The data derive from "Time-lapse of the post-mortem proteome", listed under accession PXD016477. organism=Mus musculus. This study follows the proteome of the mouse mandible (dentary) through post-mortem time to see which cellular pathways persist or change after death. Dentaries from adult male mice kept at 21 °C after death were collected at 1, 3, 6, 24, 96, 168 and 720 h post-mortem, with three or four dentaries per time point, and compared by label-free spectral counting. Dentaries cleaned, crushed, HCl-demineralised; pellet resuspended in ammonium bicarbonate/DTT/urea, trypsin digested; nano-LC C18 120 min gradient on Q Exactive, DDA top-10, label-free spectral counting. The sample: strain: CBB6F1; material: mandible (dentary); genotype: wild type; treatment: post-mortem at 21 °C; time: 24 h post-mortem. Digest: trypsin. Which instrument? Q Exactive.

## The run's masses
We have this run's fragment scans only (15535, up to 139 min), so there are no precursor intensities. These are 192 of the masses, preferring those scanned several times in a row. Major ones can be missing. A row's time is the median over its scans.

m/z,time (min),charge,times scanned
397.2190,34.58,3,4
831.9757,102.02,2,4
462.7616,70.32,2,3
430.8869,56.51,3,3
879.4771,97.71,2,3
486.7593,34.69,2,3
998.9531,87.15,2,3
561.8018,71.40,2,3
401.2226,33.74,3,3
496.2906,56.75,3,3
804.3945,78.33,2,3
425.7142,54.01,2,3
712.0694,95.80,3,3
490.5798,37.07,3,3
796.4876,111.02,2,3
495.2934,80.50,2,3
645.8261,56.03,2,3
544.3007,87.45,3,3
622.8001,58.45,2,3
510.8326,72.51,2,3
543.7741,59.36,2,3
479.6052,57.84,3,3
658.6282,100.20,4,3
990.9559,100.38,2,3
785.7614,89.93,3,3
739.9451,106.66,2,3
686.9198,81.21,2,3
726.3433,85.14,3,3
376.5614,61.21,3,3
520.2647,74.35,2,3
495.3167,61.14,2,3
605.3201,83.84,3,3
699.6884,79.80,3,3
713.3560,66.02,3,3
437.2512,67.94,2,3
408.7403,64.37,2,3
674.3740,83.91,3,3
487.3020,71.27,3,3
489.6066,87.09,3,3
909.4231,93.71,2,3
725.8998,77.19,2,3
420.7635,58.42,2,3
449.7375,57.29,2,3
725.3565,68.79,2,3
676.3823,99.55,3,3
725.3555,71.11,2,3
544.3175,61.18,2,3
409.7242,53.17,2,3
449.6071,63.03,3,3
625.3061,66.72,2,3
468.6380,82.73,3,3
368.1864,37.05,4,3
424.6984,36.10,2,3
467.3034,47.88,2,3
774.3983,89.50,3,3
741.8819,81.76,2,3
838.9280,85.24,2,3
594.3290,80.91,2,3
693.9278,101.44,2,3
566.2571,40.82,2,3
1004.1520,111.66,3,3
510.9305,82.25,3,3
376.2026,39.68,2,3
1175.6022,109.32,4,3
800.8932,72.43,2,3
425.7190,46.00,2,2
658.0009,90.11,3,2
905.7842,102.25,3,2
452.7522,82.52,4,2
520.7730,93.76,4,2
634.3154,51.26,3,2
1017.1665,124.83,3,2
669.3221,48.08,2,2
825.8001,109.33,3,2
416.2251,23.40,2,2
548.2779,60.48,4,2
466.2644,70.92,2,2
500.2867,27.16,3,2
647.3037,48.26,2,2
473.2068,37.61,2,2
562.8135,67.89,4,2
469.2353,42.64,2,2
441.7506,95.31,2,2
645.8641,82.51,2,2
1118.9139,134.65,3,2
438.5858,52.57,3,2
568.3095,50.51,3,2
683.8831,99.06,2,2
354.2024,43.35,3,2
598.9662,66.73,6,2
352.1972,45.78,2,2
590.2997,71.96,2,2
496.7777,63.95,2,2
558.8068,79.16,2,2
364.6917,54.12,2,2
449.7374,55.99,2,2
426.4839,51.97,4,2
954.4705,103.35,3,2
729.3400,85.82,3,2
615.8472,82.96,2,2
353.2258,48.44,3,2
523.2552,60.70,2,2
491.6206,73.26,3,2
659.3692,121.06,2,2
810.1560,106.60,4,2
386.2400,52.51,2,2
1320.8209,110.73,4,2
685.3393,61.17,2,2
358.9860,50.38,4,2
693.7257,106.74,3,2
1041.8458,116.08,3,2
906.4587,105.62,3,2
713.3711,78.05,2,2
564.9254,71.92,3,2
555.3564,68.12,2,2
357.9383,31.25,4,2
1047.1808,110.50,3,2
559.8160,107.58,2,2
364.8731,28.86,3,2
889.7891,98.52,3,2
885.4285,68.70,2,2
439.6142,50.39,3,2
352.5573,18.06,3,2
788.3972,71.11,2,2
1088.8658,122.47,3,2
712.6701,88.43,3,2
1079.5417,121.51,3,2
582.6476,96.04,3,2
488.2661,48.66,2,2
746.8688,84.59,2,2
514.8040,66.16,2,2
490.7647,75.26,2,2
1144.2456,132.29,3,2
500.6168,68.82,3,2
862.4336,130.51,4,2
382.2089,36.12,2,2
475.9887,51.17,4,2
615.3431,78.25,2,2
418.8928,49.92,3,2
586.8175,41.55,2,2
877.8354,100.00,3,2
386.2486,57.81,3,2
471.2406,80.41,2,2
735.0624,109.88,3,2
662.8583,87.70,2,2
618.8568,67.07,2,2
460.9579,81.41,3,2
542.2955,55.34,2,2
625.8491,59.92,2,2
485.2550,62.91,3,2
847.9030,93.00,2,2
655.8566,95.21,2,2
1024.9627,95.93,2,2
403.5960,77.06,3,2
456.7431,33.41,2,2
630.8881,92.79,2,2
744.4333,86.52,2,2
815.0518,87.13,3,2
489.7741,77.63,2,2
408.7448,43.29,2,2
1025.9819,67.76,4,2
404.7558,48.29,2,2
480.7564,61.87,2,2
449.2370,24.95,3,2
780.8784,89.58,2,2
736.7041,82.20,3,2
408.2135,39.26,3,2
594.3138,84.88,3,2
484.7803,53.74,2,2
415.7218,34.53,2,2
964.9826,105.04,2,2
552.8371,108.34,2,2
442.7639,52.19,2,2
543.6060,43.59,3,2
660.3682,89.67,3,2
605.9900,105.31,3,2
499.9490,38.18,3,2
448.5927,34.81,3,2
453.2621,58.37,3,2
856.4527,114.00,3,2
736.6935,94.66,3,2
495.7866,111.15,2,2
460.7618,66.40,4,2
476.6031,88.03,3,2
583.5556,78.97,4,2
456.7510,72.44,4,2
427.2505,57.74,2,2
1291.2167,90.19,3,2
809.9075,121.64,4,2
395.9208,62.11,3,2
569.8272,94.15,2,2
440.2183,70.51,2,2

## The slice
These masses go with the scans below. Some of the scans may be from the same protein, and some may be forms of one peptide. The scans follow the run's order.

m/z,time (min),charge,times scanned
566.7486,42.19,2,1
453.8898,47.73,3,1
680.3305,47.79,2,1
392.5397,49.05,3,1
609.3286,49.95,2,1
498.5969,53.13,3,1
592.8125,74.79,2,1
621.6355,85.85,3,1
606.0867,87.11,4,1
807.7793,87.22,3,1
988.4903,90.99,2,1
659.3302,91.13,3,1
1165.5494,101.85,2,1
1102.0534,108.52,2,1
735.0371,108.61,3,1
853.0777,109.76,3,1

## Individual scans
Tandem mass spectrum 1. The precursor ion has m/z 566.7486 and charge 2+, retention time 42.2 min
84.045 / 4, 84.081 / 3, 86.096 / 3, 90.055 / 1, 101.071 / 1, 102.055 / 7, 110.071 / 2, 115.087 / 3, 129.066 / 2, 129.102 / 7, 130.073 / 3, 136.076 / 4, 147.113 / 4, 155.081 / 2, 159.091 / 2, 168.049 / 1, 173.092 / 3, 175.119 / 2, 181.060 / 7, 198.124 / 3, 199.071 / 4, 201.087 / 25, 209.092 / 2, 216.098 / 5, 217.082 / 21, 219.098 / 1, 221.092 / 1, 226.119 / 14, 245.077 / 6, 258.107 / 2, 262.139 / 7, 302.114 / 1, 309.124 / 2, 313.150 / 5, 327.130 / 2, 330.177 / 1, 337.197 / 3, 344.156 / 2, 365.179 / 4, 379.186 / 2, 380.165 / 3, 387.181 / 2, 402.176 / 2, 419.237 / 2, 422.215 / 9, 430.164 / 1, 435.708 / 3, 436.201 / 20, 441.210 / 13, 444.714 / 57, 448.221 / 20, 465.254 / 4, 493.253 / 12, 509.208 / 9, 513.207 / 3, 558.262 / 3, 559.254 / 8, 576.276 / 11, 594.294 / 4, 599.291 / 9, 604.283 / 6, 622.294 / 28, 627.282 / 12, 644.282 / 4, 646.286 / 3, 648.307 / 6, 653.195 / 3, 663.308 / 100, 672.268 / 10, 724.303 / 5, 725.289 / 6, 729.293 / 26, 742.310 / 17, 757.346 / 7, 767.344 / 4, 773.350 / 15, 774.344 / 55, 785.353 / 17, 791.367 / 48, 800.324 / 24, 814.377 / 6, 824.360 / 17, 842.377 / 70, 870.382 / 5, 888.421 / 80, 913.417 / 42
Top hit: DEPQSQWDK
Match confidence: 0.99
Source protein: Apolipoprotein A-I (Apoa1, Q00623)
Assignments:
| m/z | ion |
|---|---|
| 147.113 | y1 +K |
| 262.139 | y2 +D |
| 448.221 | y3 +W |
| 576.276 | y4 +Q |
| 663.308 | y5 +S |
| 791.367 | y6 +Q |
| 888.421 | y7 +P |
| 444.714 | y7^2 |
| 245.077 | b2 +DE |
| 129.102 | y1-H2O |
| 558.262 | y4-H2O |
| 559.254 | y4-NH3 |
| 646.286 | y5-NH3 |
| 773.350 | y6-H2O |
| 774.344 | y6-NH3 |
| 387.181 | y6-H2O^2 |
| 435.708 | y7-H2O^2 |
| 436.201 | y7-NH3^2 |
| 217.082 | a2 |
| 198.124 | PQ-CO internal |
| 216.098 | QS internal |
| 226.119 | PQ internal |
| 302.114 | WD internal |
| 313.150 | PQS internal |
| 344.156 | QSQ internal |
| 402.176 | SQW internal |
| 441.210 | PQSQ internal |
| 742.310 | PQSQWD internal |
| 84.045 | E-H2O immonium |
| 84.081 | K-NH3 immonium |
| 101.071 | Q immonium |
| 102.055 | E immonium |
| 159.091 | W immonium |

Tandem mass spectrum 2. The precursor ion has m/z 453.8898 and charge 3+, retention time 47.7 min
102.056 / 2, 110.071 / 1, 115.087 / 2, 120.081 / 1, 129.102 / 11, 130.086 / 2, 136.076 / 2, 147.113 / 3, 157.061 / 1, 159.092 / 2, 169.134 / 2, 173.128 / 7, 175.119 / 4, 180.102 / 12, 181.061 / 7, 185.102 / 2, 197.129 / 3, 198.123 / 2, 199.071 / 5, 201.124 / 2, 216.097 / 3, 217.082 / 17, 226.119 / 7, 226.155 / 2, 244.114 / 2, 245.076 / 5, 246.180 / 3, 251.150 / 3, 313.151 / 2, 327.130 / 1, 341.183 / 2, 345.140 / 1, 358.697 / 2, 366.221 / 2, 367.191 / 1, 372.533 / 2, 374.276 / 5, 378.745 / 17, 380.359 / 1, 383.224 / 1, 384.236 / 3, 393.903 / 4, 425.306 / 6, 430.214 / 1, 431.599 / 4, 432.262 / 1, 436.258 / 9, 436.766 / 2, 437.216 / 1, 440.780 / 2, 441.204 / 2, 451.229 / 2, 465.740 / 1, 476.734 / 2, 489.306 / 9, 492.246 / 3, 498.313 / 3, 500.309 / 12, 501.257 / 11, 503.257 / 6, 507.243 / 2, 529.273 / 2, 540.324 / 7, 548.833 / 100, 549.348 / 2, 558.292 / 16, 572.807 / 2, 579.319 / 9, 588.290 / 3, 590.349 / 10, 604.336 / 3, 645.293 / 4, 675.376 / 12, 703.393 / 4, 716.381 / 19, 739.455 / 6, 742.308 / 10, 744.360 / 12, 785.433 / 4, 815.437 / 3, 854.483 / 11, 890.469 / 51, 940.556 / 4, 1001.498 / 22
Against scan 1, this peptide measures about 227.16 Da heavier. The peaks in common include scan 1's b2 and y1. Shifted by that mass, divided by the ion's charge: scan 1's y2 to 489.306 (y4 here), y3 to 675.376 (y5 here), y5 to 890.469 (y7 here), y7^2 to 558.292 (y9^2 here).
Top hit: DEPQSQWDKVK
Match confidence: 0.99
Source protein: Apolipoprotein A-I (Apoa1, Q00623)
Assignments:
| m/z | ion |
|---|---|
| 147.113 | y1 +K |
| 246.180 | y2 +V |
| 374.276 | y3 +K |
| 489.306 | y4 +D |
| 675.376 | y5 +W |
| 890.469 | y7 +SQ |
| 558.292 | y9^2 +PQ |
| 372.533 | y9^3 |
| 245.076 | b2 +DE |
| 129.102 | y1-H2O |
| 130.086 | y1-NH3 |
| 785.433 | y6-H2O |
| 1001.498 | y8-NH3 |
| 501.257 | y8-NH3^2 |
| 217.082 | a2 |
| 313.151 | PQS internal |
| 529.273 | WDKV internal |
| 742.308 | PQSQWD internal |
| 102.056 | E immonium |
| 159.092 | W immonium |

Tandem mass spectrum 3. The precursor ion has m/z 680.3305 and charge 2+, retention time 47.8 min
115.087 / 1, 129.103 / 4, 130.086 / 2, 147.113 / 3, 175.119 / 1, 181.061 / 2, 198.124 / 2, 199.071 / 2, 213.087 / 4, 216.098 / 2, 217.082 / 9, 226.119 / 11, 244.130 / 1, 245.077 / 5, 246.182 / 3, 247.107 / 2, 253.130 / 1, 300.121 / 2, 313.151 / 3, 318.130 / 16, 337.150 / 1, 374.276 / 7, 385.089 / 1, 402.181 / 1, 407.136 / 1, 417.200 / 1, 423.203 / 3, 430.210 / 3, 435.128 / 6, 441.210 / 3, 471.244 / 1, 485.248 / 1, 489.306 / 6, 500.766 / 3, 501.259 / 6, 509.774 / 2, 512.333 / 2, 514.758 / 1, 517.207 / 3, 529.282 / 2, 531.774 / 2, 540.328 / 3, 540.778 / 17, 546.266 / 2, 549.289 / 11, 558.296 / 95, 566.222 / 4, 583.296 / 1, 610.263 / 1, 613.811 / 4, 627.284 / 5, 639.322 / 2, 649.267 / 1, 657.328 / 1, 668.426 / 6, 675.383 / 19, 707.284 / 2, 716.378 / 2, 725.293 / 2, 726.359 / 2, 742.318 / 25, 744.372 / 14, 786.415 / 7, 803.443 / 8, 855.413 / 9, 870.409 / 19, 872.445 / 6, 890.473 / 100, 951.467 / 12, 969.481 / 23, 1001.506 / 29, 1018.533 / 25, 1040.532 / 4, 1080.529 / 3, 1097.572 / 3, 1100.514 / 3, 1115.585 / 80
The same neutral mass as scan 2, at another charge and at about the same time. Shared peaks include scan 2's b2, y1, y2, y3, y4, y5, y7 and y9^2.
Top hit: DEPQSQWDKVK
Match confidence: 0.99
Source protein: Apolipoprotein A-I (Apoa1, Q00623)
Assignments:
| m/z | ion |
|---|---|
| 147.113 | y1 +K |
| 246.182 | y2 +V |
| 374.276 | y3 +K |
| 489.306 | y4 +D |
| 675.383 | y5 +W |
| 803.443 | y6 +Q |
| 890.473 | y7 +S |
| 1018.533 | y8 +Q |
| 509.774 | y8^2 |
| 1115.585 | y9 +P |
| 558.296 | y9^2 |
| 245.077 | b2 +DE |
| 129.103 | y1-H2O |
| 130.086 | y1-NH3 |
| 786.415 | y6-NH3 |
| 1001.506 | y8-NH3 |
| 500.766 | y8-H2O^2 |
| 501.259 | y8-NH3^2 |
| 1097.572 | y9-H2O |
| 549.289 | y9-H2O^2 |
| 613.811 | y10-H2O^2 |
| 217.082 | a2 |
| 198.124 | PQ-CO internal |
| 216.098 | QS internal |
| 226.119 | PQ internal |
| 244.130 | DK internal |
| 313.151 | PQS internal |
| 402.181 | SQW internal |
| 430.210 | WDK internal |
| 441.210 | PQSQ internal |
| 517.207 | SQWD internal |
| 627.284 | PQSQW internal |
| 742.318 | PQSQWD internal |

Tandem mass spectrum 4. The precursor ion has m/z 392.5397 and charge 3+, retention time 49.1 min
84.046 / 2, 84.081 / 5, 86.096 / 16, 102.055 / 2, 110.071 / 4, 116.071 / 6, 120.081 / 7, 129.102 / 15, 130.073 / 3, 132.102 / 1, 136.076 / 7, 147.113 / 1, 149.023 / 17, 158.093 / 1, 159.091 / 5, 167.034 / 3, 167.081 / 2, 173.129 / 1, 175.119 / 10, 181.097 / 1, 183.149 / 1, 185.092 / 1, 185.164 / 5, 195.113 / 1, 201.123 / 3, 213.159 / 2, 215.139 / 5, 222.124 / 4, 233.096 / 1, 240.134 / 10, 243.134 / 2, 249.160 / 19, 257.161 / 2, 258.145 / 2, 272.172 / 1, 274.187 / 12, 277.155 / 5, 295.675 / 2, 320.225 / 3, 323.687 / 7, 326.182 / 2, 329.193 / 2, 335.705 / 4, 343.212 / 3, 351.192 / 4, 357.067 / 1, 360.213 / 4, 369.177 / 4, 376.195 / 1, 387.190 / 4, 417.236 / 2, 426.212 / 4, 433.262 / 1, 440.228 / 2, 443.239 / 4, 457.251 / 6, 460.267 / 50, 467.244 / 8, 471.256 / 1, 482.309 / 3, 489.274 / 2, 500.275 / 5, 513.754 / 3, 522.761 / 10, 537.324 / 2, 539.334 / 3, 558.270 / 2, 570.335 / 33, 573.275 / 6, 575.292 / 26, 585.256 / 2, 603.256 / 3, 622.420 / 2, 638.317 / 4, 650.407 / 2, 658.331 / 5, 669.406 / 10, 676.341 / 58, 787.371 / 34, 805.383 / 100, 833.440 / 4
Top hit: LEKETDWVR
Match confidence: 0.99
Source protein: Apolipoprotein A-I (Apoa1, Q00623)
Assignments:
| m/z | ion |
|---|---|
| 175.119 | y1 +R |
| 274.187 | y2 +V |
| 460.267 | y3 +W |
| 575.292 | y4 +D |
| 676.341 | y5 +T |
| 805.383 | y6 +E |
| 467.244 | y7^2 +K |
| 243.134 | b2 +LE |
| 500.275 | b4 +KE |
| 158.093 | y1-NH3 |
| 257.161 | y2-NH3 |
| 443.239 | y3-NH3 |
| 222.124 | y3-NH3^2 |
| 558.270 | y4-NH3 |
| 658.331 | y5-H2O |
| 787.371 | y6-H2O |
| 522.761 | y8-H2O^2 |
| 215.139 | a2 |
| 240.134 | EK-H2O internal |
| 258.145 | EK internal |
| 369.177 | EKE-H2O internal |
| 387.190 | EKE internal |
| 84.081 | K-NH3 immonium |
| 86.096 | L/I immonium |
| 102.055 | E immonium |
| 159.091 | W immonium |

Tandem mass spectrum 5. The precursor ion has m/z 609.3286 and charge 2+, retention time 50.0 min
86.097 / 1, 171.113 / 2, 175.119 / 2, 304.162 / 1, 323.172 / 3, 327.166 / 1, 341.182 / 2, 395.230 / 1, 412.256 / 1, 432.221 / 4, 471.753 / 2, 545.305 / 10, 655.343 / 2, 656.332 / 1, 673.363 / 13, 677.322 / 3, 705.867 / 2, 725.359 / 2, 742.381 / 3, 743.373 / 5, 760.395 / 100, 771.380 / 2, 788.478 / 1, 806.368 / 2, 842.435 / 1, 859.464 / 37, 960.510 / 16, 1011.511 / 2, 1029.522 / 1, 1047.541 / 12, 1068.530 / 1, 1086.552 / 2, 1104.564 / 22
Top hit: LGSTVSQLQER
Match confidence: 0.99
Source protein: Apolipoprotein A-I (Apoa1, Q00623)
Assignments:
| m/z | ion |
|---|---|
| 175.119 | y1 +R |
| 304.162 | y2 +E |
| 432.221 | y3 +Q |
| 545.305 | y4 +L |
| 760.395 | y6 +SQ |
| 859.464 | y7 +V |
| 960.510 | y8 +T |
| 1047.541 | y9 +S |
| 1104.564 | y10 +G |
| 171.113 | b2 +LG |
| 742.381 | y6-H2O |
| 743.373 | y6-NH3 |
| 842.435 | y7-NH3 |
| 471.753 | y8-H2O^2 |
| 1086.552 | y10-H2O |
| 341.182 | b4-H2O |
| 655.343 | b7-H2O |
| 656.332 | b7-NH3 |
| 86.097 | L/I immonium |

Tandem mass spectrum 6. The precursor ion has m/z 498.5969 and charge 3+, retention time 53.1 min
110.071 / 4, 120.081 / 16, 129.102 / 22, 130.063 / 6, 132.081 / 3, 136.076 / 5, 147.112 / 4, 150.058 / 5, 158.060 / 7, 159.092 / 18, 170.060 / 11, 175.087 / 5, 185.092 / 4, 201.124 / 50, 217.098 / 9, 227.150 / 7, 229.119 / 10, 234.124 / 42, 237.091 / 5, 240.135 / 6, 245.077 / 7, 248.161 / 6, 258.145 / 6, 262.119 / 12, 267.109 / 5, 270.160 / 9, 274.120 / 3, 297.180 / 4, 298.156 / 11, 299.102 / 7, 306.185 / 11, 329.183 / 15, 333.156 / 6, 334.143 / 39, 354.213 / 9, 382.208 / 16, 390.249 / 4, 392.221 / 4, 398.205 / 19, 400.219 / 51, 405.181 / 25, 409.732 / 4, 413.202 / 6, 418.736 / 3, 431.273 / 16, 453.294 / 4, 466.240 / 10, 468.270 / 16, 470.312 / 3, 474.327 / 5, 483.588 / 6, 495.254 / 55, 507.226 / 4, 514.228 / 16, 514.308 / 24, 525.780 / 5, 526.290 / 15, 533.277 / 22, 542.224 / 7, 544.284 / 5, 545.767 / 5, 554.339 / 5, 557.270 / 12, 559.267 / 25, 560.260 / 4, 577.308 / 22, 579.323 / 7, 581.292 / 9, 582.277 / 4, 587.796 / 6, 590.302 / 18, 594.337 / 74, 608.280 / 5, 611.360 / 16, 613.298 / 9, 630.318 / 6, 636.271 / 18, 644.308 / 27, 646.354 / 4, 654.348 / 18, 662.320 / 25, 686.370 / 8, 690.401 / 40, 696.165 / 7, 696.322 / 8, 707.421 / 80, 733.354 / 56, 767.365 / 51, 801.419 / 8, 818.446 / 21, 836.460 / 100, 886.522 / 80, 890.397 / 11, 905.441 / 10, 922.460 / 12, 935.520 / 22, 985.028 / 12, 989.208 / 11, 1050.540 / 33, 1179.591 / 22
Top hit: WKEDVELYRQK
Match confidence: 0.99
Source protein: Apolipoprotein A-I (Apoa1, Q00623)
Assignments:
| m/z | ion |
|---|---|
| 147.112 | y1 +K |
| 431.273 | y3 +RQ |
| 594.337 | y4 +Y |
| 707.421 | y5 +L |
| 354.213 | y5^2 |
| 836.460 | y6 +E |
| 418.736 | y6^2 |
| 935.520 | y7 +V |
| 468.270 | y7^2 |
| 1050.540 | y8 +D |
| 525.780 | y8^2 |
| 1179.591 | y9 +E |
| 590.302 | y9^2 |
| 654.348 | y10^2 +K |
| 129.102 | y1-H2O |
| 258.145 | y2-NH3 |
| 577.308 | y4-NH3 |
| 690.401 | y5-NH3 |
| 818.446 | y6-H2O |
| 409.732 | y6-H2O^2 |
| 581.292 | y9-H2O^2 |
| 298.156 | b2-NH3 |
| 542.224 | b4-NH3 |
| 136.076 | Y immonium |
| 159.092 | W immonium |

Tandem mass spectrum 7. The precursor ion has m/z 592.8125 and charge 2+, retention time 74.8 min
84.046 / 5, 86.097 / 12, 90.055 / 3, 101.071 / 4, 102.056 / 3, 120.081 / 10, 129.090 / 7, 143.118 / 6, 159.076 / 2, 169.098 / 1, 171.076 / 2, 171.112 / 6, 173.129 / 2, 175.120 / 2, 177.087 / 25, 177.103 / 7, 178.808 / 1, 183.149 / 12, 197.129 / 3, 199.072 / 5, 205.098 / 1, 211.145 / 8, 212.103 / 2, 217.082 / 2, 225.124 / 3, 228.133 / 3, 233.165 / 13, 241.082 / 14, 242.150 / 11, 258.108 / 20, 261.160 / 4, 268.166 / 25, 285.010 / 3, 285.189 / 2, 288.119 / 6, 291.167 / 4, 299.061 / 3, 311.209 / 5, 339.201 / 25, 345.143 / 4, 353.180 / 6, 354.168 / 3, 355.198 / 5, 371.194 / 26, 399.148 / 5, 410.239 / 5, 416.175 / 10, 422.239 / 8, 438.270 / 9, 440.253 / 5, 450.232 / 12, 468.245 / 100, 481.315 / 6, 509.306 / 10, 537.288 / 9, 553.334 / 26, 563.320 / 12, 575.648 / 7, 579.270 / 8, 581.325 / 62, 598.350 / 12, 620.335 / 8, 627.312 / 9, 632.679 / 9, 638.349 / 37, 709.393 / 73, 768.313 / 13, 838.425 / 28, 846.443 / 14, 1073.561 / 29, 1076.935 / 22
Top hit: VAPLGAELQESA
Match confidence: 0.99
Source protein: Apolipoprotein A-I (Apoa1, Q00623)
Assignments:
| m/z | ion |
|---|---|
| 90.055 | y1 +A |
| 177.087 | y2 +S |
| 171.112 | b2 +VA |
| 268.166 | b3 +P |
| 438.270 | b5 +LG |
| 509.306 | b6 +A |
| 638.349 | b7 +E |
| 159.076 | y2-H2O |
| 288.119 | y3-H2O |
| 416.175 | y4-H2O |
| 620.335 | b7-H2O |
| 143.118 | a2 |
| 481.315 | a6 |
| 86.097 | L/I immonium |
| 101.071 | Q immonium |
| 102.056 | E immonium |

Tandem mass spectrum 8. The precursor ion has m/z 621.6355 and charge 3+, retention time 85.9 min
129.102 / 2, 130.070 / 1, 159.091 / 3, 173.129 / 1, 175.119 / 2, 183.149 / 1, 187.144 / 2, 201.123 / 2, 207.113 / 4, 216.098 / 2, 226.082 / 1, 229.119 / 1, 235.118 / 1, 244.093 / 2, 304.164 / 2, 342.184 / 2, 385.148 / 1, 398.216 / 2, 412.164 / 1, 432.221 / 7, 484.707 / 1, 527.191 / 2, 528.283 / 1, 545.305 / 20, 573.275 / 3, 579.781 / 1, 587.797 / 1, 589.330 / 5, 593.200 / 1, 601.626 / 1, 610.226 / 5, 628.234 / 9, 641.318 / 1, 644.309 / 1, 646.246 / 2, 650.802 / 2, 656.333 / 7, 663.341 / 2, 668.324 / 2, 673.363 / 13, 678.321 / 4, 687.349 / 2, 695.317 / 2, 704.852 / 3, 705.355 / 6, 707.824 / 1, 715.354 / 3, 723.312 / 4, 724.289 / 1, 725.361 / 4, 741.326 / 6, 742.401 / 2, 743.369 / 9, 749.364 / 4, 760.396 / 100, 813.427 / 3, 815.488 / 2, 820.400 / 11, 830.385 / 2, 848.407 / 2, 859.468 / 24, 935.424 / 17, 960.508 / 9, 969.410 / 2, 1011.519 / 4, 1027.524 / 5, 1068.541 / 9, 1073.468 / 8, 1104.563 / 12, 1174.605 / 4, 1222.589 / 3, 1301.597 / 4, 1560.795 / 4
Against scan 5, this peptide measures about 645.24 Da heavier. Shared peaks include that scan's y1, y2, y3, y4, y6, y7, y8 and y10.
Top hit: ENWDTLGSTVSQLQER
Match confidence: 0.99
Source protein: Apolipoprotein A-I (Apoa1, Q00623)
Assignments:
| m/z | ion |
|---|---|
| 175.119 | y1 +R |
| 304.164 | y2 +E |
| 432.221 | y3 +Q |
| 545.305 | y4 +L |
| 673.363 | y5 +Q |
| 760.396 | y6 +S |
| 859.468 | y7 +V |
| 960.508 | y8 +T |
| 1104.563 | y10 +GS |
| 244.093 | b2 +EN |
| 646.246 | b5 +WDT |
| 528.283 | y4-NH3 |
| 656.333 | y5-NH3 |
| 743.369 | y6-NH3 |
| 226.082 | b2-H2O |
| 412.164 | b3-H2O |
| 527.191 | b4-H2O |
| 628.234 | b5-H2O |
| 741.326 | b6-H2O |
| 216.098 | a2 |
| 173.129 | TV-CO internal |
| 201.123 | TV internal |
| 159.091 | W immonium |

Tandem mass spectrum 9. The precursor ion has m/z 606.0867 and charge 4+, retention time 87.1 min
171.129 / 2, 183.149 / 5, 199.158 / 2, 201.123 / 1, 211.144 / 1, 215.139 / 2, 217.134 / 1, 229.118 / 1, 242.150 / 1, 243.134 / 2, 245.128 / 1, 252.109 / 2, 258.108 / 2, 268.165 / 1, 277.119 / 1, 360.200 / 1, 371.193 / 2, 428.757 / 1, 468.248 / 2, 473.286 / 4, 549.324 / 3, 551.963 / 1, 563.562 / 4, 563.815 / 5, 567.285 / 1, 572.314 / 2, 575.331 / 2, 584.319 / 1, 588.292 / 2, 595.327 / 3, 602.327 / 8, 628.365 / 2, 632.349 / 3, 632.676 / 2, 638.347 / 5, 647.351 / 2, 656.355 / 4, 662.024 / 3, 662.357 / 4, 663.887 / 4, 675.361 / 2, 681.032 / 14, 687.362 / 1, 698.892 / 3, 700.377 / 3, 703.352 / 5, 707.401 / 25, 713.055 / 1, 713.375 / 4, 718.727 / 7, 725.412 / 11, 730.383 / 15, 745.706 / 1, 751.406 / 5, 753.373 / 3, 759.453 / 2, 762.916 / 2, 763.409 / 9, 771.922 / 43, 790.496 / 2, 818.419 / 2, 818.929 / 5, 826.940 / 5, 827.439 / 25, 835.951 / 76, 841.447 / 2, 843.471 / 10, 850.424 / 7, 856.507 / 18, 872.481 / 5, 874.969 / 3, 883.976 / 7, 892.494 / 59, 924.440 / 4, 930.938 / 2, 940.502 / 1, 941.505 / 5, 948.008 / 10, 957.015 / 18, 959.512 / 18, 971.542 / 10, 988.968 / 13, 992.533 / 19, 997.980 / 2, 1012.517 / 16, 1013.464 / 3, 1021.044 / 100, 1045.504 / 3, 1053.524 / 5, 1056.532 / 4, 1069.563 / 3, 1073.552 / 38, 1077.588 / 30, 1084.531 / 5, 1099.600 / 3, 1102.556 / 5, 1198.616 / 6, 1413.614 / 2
Top hit: VAPLGAELQESARQKLQELQGR
Match confidence: 0.99
Source protein: Apolipoprotein A-I (Apoa1, Q00623)
Assignments:
| m/z | ion |
|---|---|
| 360.200 | y3 +QGR |
| 473.286 | y4 +L |
| 602.327 | y5 +E |
| 730.383 | y6 +Q |
| 843.471 | y7 +L |
| 628.365 | y10^2 +RQK |
| 663.887 | y11^2 +A |
| 707.401 | y12^2 +S |
| 771.922 | y13^2 +E |
| 835.951 | y14^2 +Q |
| 892.494 | y15^2 +L |
| 595.327 | y15^3 |
| 957.015 | y16^2 +E |
| 992.533 | y17^2 +A |
| 662.024 | y17^3 |
| 1021.044 | y18^2 +G |
| 681.032 | y18^3 |
| 1077.588 | y19^2 +L |
| 718.727 | y19^3 |
| 563.562 | y20^4 +P |
| 268.165 | b3 +VAP |
| 638.347 | b7 |
| 584.319 | y5-H2O |
| 698.892 | y12-NH3^2 |
| 762.916 | y13-H2O^2 |
| 763.409 | y13-NH3^2 |
| 826.940 | y14-H2O^2 |
| 827.439 | y14-NH3^2 |
| 883.976 | y15-NH3^2 |
| 948.008 | y16-H2O^2 |
| 183.149 | PL-CO internal |
| 211.144 | PL internal |
| 215.139 | EL-CO internal |
| 242.150 | LQ internal |
| 243.134 | EL internal |
| 258.108 | QE internal |
| 371.193 | ELQ internal |
| 468.248 | PLGAE internal |
| 563.815 | y20^4 13C |
| 662.357 | y17^3 13C |

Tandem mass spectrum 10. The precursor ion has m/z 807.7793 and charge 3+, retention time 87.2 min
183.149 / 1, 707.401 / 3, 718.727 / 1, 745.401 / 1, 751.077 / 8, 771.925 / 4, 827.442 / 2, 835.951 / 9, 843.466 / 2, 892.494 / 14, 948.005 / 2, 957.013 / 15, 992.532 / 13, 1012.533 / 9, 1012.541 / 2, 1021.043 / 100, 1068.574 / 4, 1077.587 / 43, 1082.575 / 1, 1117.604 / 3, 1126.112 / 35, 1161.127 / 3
Same neutral mass as scan 9, at another charge and at about the same time. Recurring here: scan 9's y13^2, y14^2, y15^2, y16^2, y17^2, y18^2, y19^2 and y19^3.
Top hit: VAPLGAELQESARQKLQELQGR
Match confidence: 0.90
Source protein: Apolipoprotein A-I (Apoa1, Q00623)
Assignments:
| m/z | ion |
|---|---|
| 843.466 | y7 |
| 707.401 | y12^2 |
| 771.925 | y13^2 +E |
| 835.951 | y14^2 +Q |
| 892.494 | y15^2 +L |
| 957.013 | y16^2 +E |
| 992.532 | y17^2 +A |
| 1021.043 | y18^2 +G |
| 1077.587 | y19^2 +L |
| 718.727 | y19^3 |
| 1126.112 | y20^2 +P |
| 751.077 | y20^3 |
| 827.442 | y14-NH3^2 |
| 948.005 | y16-H2O^2 |
| 1012.533 | y18-NH3^2 |
| 1068.574 | y19-H2O^2 |
| 1117.604 | y20-NH3^2 |

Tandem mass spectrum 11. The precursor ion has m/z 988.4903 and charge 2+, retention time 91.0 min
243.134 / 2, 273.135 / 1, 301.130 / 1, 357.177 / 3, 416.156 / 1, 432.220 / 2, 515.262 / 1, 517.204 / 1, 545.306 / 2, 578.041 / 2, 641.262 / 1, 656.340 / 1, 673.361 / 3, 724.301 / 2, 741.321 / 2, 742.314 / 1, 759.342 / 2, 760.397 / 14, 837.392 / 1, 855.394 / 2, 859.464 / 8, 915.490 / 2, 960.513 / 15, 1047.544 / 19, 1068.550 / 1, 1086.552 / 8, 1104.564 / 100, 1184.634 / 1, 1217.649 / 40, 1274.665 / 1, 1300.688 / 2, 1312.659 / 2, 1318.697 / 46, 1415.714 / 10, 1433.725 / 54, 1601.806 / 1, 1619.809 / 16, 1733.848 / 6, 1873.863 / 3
Against scan 8, this peptide measures about 113.08 Da heavier. Recurring here: scan 8's y3, y4, y5, y6, y7, y8 and y10. Moved by the same mass: that scan's b2 to 357.177 (b3 here).
Top hit: LENWDTLGSTVSQLQER
Match confidence: 0.99
Source protein: Apolipoprotein A-I (Apoa1, Q00623)
Assignments:
| m/z | ion |
|---|---|
| 432.220 | y3 +QER |
| 545.306 | y4 +L |
| 673.361 | y5 +Q |
| 760.397 | y6 +S |
| 859.464 | y7 +V |
| 960.513 | y8 +T |
| 1047.544 | y9 +S |
| 1104.564 | y10 +G |
| 1217.649 | y11 +L |
| 1318.697 | y12 +T |
| 1433.725 | y13 +D |
| 1619.809 | y14 +W |
| 1733.848 | y15 +N |
| 243.134 | b2 +LE |
| 357.177 | b3 +N |
| 656.340 | y5-NH3 |
| 1086.552 | y10-H2O |
| 1300.688 | y12-H2O |
| 1415.714 | y13-H2O |
| 1601.806 | y14-H2O |
| 641.262 | b5-NH3 |
| 741.321 | b6-H2O |
| 855.394 | b7-NH3 |
| 273.135 | NW-CO internal |
| 301.130 | NW internal |
| 416.156 | NWD internal |
| 517.204 | NWDT internal |

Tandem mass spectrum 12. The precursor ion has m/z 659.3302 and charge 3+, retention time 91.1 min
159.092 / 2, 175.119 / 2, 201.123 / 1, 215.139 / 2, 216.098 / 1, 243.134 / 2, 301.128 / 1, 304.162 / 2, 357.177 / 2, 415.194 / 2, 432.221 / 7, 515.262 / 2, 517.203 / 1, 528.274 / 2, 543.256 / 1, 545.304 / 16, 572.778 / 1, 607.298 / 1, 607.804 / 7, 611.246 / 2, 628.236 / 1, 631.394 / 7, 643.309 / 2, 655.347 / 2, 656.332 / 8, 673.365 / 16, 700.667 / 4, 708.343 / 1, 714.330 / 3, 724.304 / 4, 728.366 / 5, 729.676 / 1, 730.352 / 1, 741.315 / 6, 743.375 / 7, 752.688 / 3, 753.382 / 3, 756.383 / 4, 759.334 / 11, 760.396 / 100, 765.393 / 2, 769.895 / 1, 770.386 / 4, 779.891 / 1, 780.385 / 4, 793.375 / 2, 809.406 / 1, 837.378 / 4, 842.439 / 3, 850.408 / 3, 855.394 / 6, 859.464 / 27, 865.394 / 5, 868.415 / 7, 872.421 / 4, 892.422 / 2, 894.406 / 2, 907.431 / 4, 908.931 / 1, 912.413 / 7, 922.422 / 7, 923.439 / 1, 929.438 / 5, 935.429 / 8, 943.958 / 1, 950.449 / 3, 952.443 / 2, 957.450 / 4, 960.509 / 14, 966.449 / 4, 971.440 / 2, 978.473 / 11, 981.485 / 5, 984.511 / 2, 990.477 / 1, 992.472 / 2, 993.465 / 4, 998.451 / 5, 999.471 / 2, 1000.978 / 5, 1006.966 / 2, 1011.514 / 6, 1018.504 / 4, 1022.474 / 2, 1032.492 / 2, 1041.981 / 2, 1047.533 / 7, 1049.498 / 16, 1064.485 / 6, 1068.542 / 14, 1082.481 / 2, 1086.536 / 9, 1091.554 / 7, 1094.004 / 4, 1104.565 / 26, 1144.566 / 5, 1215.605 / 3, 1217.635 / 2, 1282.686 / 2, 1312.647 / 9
Same neutral mass as scan 11, in a different charge state and at about the same time. The peaks in common include that scan's y3, y4, y5, y6, y7, y8, y9 and y10.
Top hit: LENWDTLGSTVSQLQER
Match confidence: 0.99
Source protein: Apolipoprotein A-I (Apoa1, Q00623)
Assignments:
| m/z | ion |
|---|---|
| 175.119 | y1 +R |
| 304.162 | y2 +E |
| 432.221 | y3 +Q |
| 545.304 | y4 +L |
| 673.365 | y5 +Q |
| 760.396 | y6 +S |
| 859.464 | y7 +V |
| 960.509 | y8 +T |
| 1047.533 | y9 +S |
| 1104.565 | y10 +G |
| 243.134 | b2 +LE |
| 357.177 | b3 +N |
| 543.256 | b4 +W |
| 759.334 | b6 +DT |
| 872.421 | b7 +L |
| 929.438 | b8 +G |
| 415.194 | y3-NH3 |
| 528.274 | y4-NH3 |
| 655.347 | y5-H2O |
| 656.332 | y5-NH3 |
| 743.375 | y6-NH3 |
| 842.439 | y7-NH3 |
| 923.439 | y16-NH3^2 |
| 741.315 | b6-H2O |
| 855.394 | b7-NH3 |
| 912.413 | b8-NH3 |
| 998.451 | b9-H2O |
| 215.139 | a2 |
| 515.262 | a4 |
| 201.123 | TV internal |
| 216.098 | SQ internal |
| 301.128 | NW internal |
| 517.203 | NWDT internal |
| 159.092 | W immonium |

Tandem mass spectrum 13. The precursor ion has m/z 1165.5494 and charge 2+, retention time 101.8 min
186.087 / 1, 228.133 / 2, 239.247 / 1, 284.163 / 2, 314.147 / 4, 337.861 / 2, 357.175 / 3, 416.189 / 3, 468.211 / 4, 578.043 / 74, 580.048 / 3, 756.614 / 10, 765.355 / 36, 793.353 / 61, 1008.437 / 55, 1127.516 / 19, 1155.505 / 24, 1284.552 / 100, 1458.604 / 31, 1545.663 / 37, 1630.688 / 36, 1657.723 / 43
Top hit: DSGRDYVSQFESSSLGQQLNL
Match confidence: 0.90
Source protein: Apolipoprotein A-I (Apoa1, Q00623)
Assignments:
| m/z | ion |
|---|---|
| 416.189 | b4 |
| 793.353 | b7 +DYV |
| 1008.437 | b9 +SQ |
| 1155.505 | b10 +F |
| 1284.552 | b11 +E |
| 1458.604 | b13 +SS |
| 1545.663 | b14 +S |
| 228.133 | y2-H2O |
| 765.355 | a7 |
| 1127.516 | a10 |
| 186.087 | GQ internal |
| 314.147 | GQQ internal |

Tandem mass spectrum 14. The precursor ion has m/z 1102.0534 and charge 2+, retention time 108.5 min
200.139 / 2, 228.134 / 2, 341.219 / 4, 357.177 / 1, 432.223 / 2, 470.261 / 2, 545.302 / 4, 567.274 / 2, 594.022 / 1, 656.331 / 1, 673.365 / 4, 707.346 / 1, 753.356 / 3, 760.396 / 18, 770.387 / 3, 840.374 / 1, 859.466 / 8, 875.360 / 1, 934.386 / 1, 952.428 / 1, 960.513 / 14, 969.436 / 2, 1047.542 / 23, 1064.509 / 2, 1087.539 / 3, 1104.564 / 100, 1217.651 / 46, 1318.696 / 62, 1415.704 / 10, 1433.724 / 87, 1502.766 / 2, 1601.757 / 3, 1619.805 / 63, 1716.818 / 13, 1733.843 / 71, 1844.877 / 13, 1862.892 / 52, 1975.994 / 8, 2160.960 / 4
Compared with scan 12, this peptide measures about 227.12 Da heavier. Recurring here: that scan's y3, y4, y5, y6, y7, y8, y9 and y10. Moved by the same mass: scan 12's b2 to 470.261 (b4 here), b4 to 770.387 (b6 here).
Top hit: NLLENWDTLGSTVSQLQER
Match confidence: 0.99
Source protein: Apolipoprotein A-I (Apoa1, Q00623)
Assignments:
| m/z | ion |
|---|---|
| 432.223 | y3 +QER |
| 545.302 | y4 +L |
| 673.365 | y5 +Q |
| 760.396 | y6 +S |
| 859.466 | y7 +V |
| 960.513 | y8 +T |
| 1047.542 | y9 +S |
| 1104.564 | y10 +G |
| 1217.651 | y11 +L |
| 1318.696 | y12 +T |
| 1433.724 | y13 +D |
| 1619.805 | y14 +W |
| 1733.843 | y15 +N |
| 1862.892 | y16 +E |
| 1975.994 | y17 +L |
| 228.134 | b2 +NL |
| 341.219 | b3 +L |
| 470.261 | b4 +E |
| 770.387 | b6 +NW |
| 656.331 | y5-NH3 |
| 1087.539 | y10-NH3 |
| 1415.704 | y13-H2O |
| 1716.818 | y15-NH3 |
| 1844.877 | y16-H2O |
| 567.274 | b5-NH3 |
| 753.356 | b6-NH3 |
| 969.436 | b8-NH3 |
| 200.139 | a2 |
| 357.177 | LEN internal |

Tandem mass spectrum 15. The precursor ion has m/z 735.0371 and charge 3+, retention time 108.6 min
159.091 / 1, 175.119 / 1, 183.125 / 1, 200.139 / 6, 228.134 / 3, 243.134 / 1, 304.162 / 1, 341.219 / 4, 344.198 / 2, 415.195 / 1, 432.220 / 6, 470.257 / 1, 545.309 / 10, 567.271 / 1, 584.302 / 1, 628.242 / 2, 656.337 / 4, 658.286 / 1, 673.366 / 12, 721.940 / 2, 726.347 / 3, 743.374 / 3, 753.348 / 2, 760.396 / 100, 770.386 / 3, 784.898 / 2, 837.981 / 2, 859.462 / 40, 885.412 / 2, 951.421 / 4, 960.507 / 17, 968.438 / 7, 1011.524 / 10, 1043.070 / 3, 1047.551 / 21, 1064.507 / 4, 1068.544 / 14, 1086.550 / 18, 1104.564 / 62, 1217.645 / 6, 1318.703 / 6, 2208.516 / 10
The same neutral mass as scan 14, at another charge and at about the same time. The peaks in common include that scan's y5, y6, y7, y8, y9, y10, y11 and y12.
Top hit: NLLENWDTLGSTVSQLQER
Match confidence: 0.99
Source protein: Apolipoprotein A-I (Apoa1, Q00623)
Assignments:
| m/z | ion |
|---|---|
| 175.119 | y1 +R |
| 304.162 | y2 +E |
| 432.220 | y3 +Q |
| 545.309 | y4 +L |
| 673.366 | y5 +Q |
| 760.396 | y6 +S |
| 859.462 | y7 +V |
| 960.507 | y8 +T |
| 1047.551 | y9 +S |
| 1104.564 | y10 +G |
| 1217.645 | y11 +L |
| 1318.703 | y12 +T |
| 228.134 | b2 +NL |
| 341.219 | b3 +L |
| 470.257 | b4 +E |
| 584.302 | b5 +N |
| 770.386 | b6 +W |
| 885.412 | b7 +D |
| 415.195 | y3-NH3 |
| 656.337 | y5-NH3 |
| 743.374 | y6-NH3 |
| 1086.550 | y10-H2O |
| 567.271 | b5-NH3 |
| 753.348 | b6-NH3 |
| 968.438 | b8-H2O |
| 200.139 | a2 |
| 243.134 | LE internal |
| 159.091 | W immonium |

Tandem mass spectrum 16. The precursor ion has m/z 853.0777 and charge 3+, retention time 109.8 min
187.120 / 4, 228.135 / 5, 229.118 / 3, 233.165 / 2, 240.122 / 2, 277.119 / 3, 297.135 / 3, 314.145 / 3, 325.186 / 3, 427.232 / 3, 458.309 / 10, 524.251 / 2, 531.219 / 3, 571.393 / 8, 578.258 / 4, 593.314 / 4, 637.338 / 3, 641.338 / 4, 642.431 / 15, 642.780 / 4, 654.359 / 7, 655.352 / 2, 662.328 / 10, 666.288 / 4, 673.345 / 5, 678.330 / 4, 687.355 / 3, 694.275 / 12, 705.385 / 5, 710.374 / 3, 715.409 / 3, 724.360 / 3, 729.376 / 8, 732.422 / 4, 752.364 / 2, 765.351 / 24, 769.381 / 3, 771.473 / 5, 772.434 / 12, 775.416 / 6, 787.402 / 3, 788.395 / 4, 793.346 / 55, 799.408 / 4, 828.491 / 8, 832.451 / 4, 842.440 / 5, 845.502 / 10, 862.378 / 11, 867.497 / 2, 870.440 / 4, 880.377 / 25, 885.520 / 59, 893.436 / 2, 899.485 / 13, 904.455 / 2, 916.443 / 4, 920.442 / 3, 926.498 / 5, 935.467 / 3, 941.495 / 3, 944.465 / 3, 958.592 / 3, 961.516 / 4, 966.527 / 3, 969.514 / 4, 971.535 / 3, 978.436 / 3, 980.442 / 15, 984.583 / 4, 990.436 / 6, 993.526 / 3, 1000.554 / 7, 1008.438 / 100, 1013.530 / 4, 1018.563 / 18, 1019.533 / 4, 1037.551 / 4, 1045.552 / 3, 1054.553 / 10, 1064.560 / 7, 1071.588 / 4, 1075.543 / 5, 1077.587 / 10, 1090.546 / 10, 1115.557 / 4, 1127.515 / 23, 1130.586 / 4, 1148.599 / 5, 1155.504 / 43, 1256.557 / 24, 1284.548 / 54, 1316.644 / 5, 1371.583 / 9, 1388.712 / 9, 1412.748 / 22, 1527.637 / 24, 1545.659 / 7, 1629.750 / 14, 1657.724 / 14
Relative to scan 13, this peptide measures about 227.13 Da heavier. Shared peaks include scan 13's b7, b9, b10, b11 and b14.
Top hit: DSGRDYVSQFESSSLGQQLNLNL
Match confidence: 0.90
Source protein: Apolipoprotein A-I (Apoa1, Q00623)
Assignments:
| m/z | ion |
|---|---|
| 899.485 | y8 |
| 531.219 | b5 |
| 694.275 | b6 +Y |
| 793.346 | b7 +V |
| 880.377 | b8 +S |
| 1008.438 | b9 +Q |
| 1155.504 | b10 +F |
| 578.258 | b10^2 |
| 1284.548 | b11 +E |
| 642.780 | b11^2 |
| 1371.583 | b12 +S |
| 1545.659 | b14 +SS |
| 228.135 | y2-H2O |
| 229.118 | y2-NH3 |
| 862.378 | b8-H2O |
| 990.436 | b9-H2O |
| 1527.637 | b14-H2O |
| 666.288 | a6 |
| 765.351 | a7 |
| 980.442 | a9 |
| 1127.515 | a10 |
| 1256.557 | a11 |
| 314.145 | GQQ internal |
| 427.232 | LGQQ internal |

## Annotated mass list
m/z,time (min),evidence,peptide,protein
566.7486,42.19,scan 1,DEPQSQWDK,Apoa1
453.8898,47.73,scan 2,DEPQSQWDKVK,Apoa1
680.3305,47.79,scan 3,DEPQSQWDKVK,Apoa1
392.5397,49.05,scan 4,LEKETDWVR,Apoa1
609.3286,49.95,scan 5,LGSTVSQLQER,Apoa1
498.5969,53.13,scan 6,WKEDVELYRQK,Apoa1
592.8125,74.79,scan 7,VAPLGAELQESA,Apoa1
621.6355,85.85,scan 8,ENWDTLGSTVSQLQER,Apoa1
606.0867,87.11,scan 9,VAPLGAELQESARQKLQELQGR,Apoa1
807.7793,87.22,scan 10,VAPLGAELQESARQKLQELQGR,Apoa1
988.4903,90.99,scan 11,LENWDTLGSTVSQLQER,Apoa1
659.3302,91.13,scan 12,LENWDTLGSTVSQLQER,Apoa1
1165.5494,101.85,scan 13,DSGRDYVSQFESSSLGQQLNL,Apoa1
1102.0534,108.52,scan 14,NLLENWDTLGSTVSQLQER,Apoa1
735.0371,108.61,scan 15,NLLENWDTLGSTVSQLQER,Apoa1
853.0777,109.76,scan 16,DSGRDYVSQFESSSLGQQLNLNL,Apoa1

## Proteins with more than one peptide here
- Scans 1, 2, 3, 4, 5, 6, 7, 8, 9, 10, 11, 12, 13, 14, 15 and 16: 12 peptides of Apolipoprotein A-I (Apoa1, Q00623). These scans cover residues 25-35, 47-86, 98-106 and 131-163 of its 264 residues.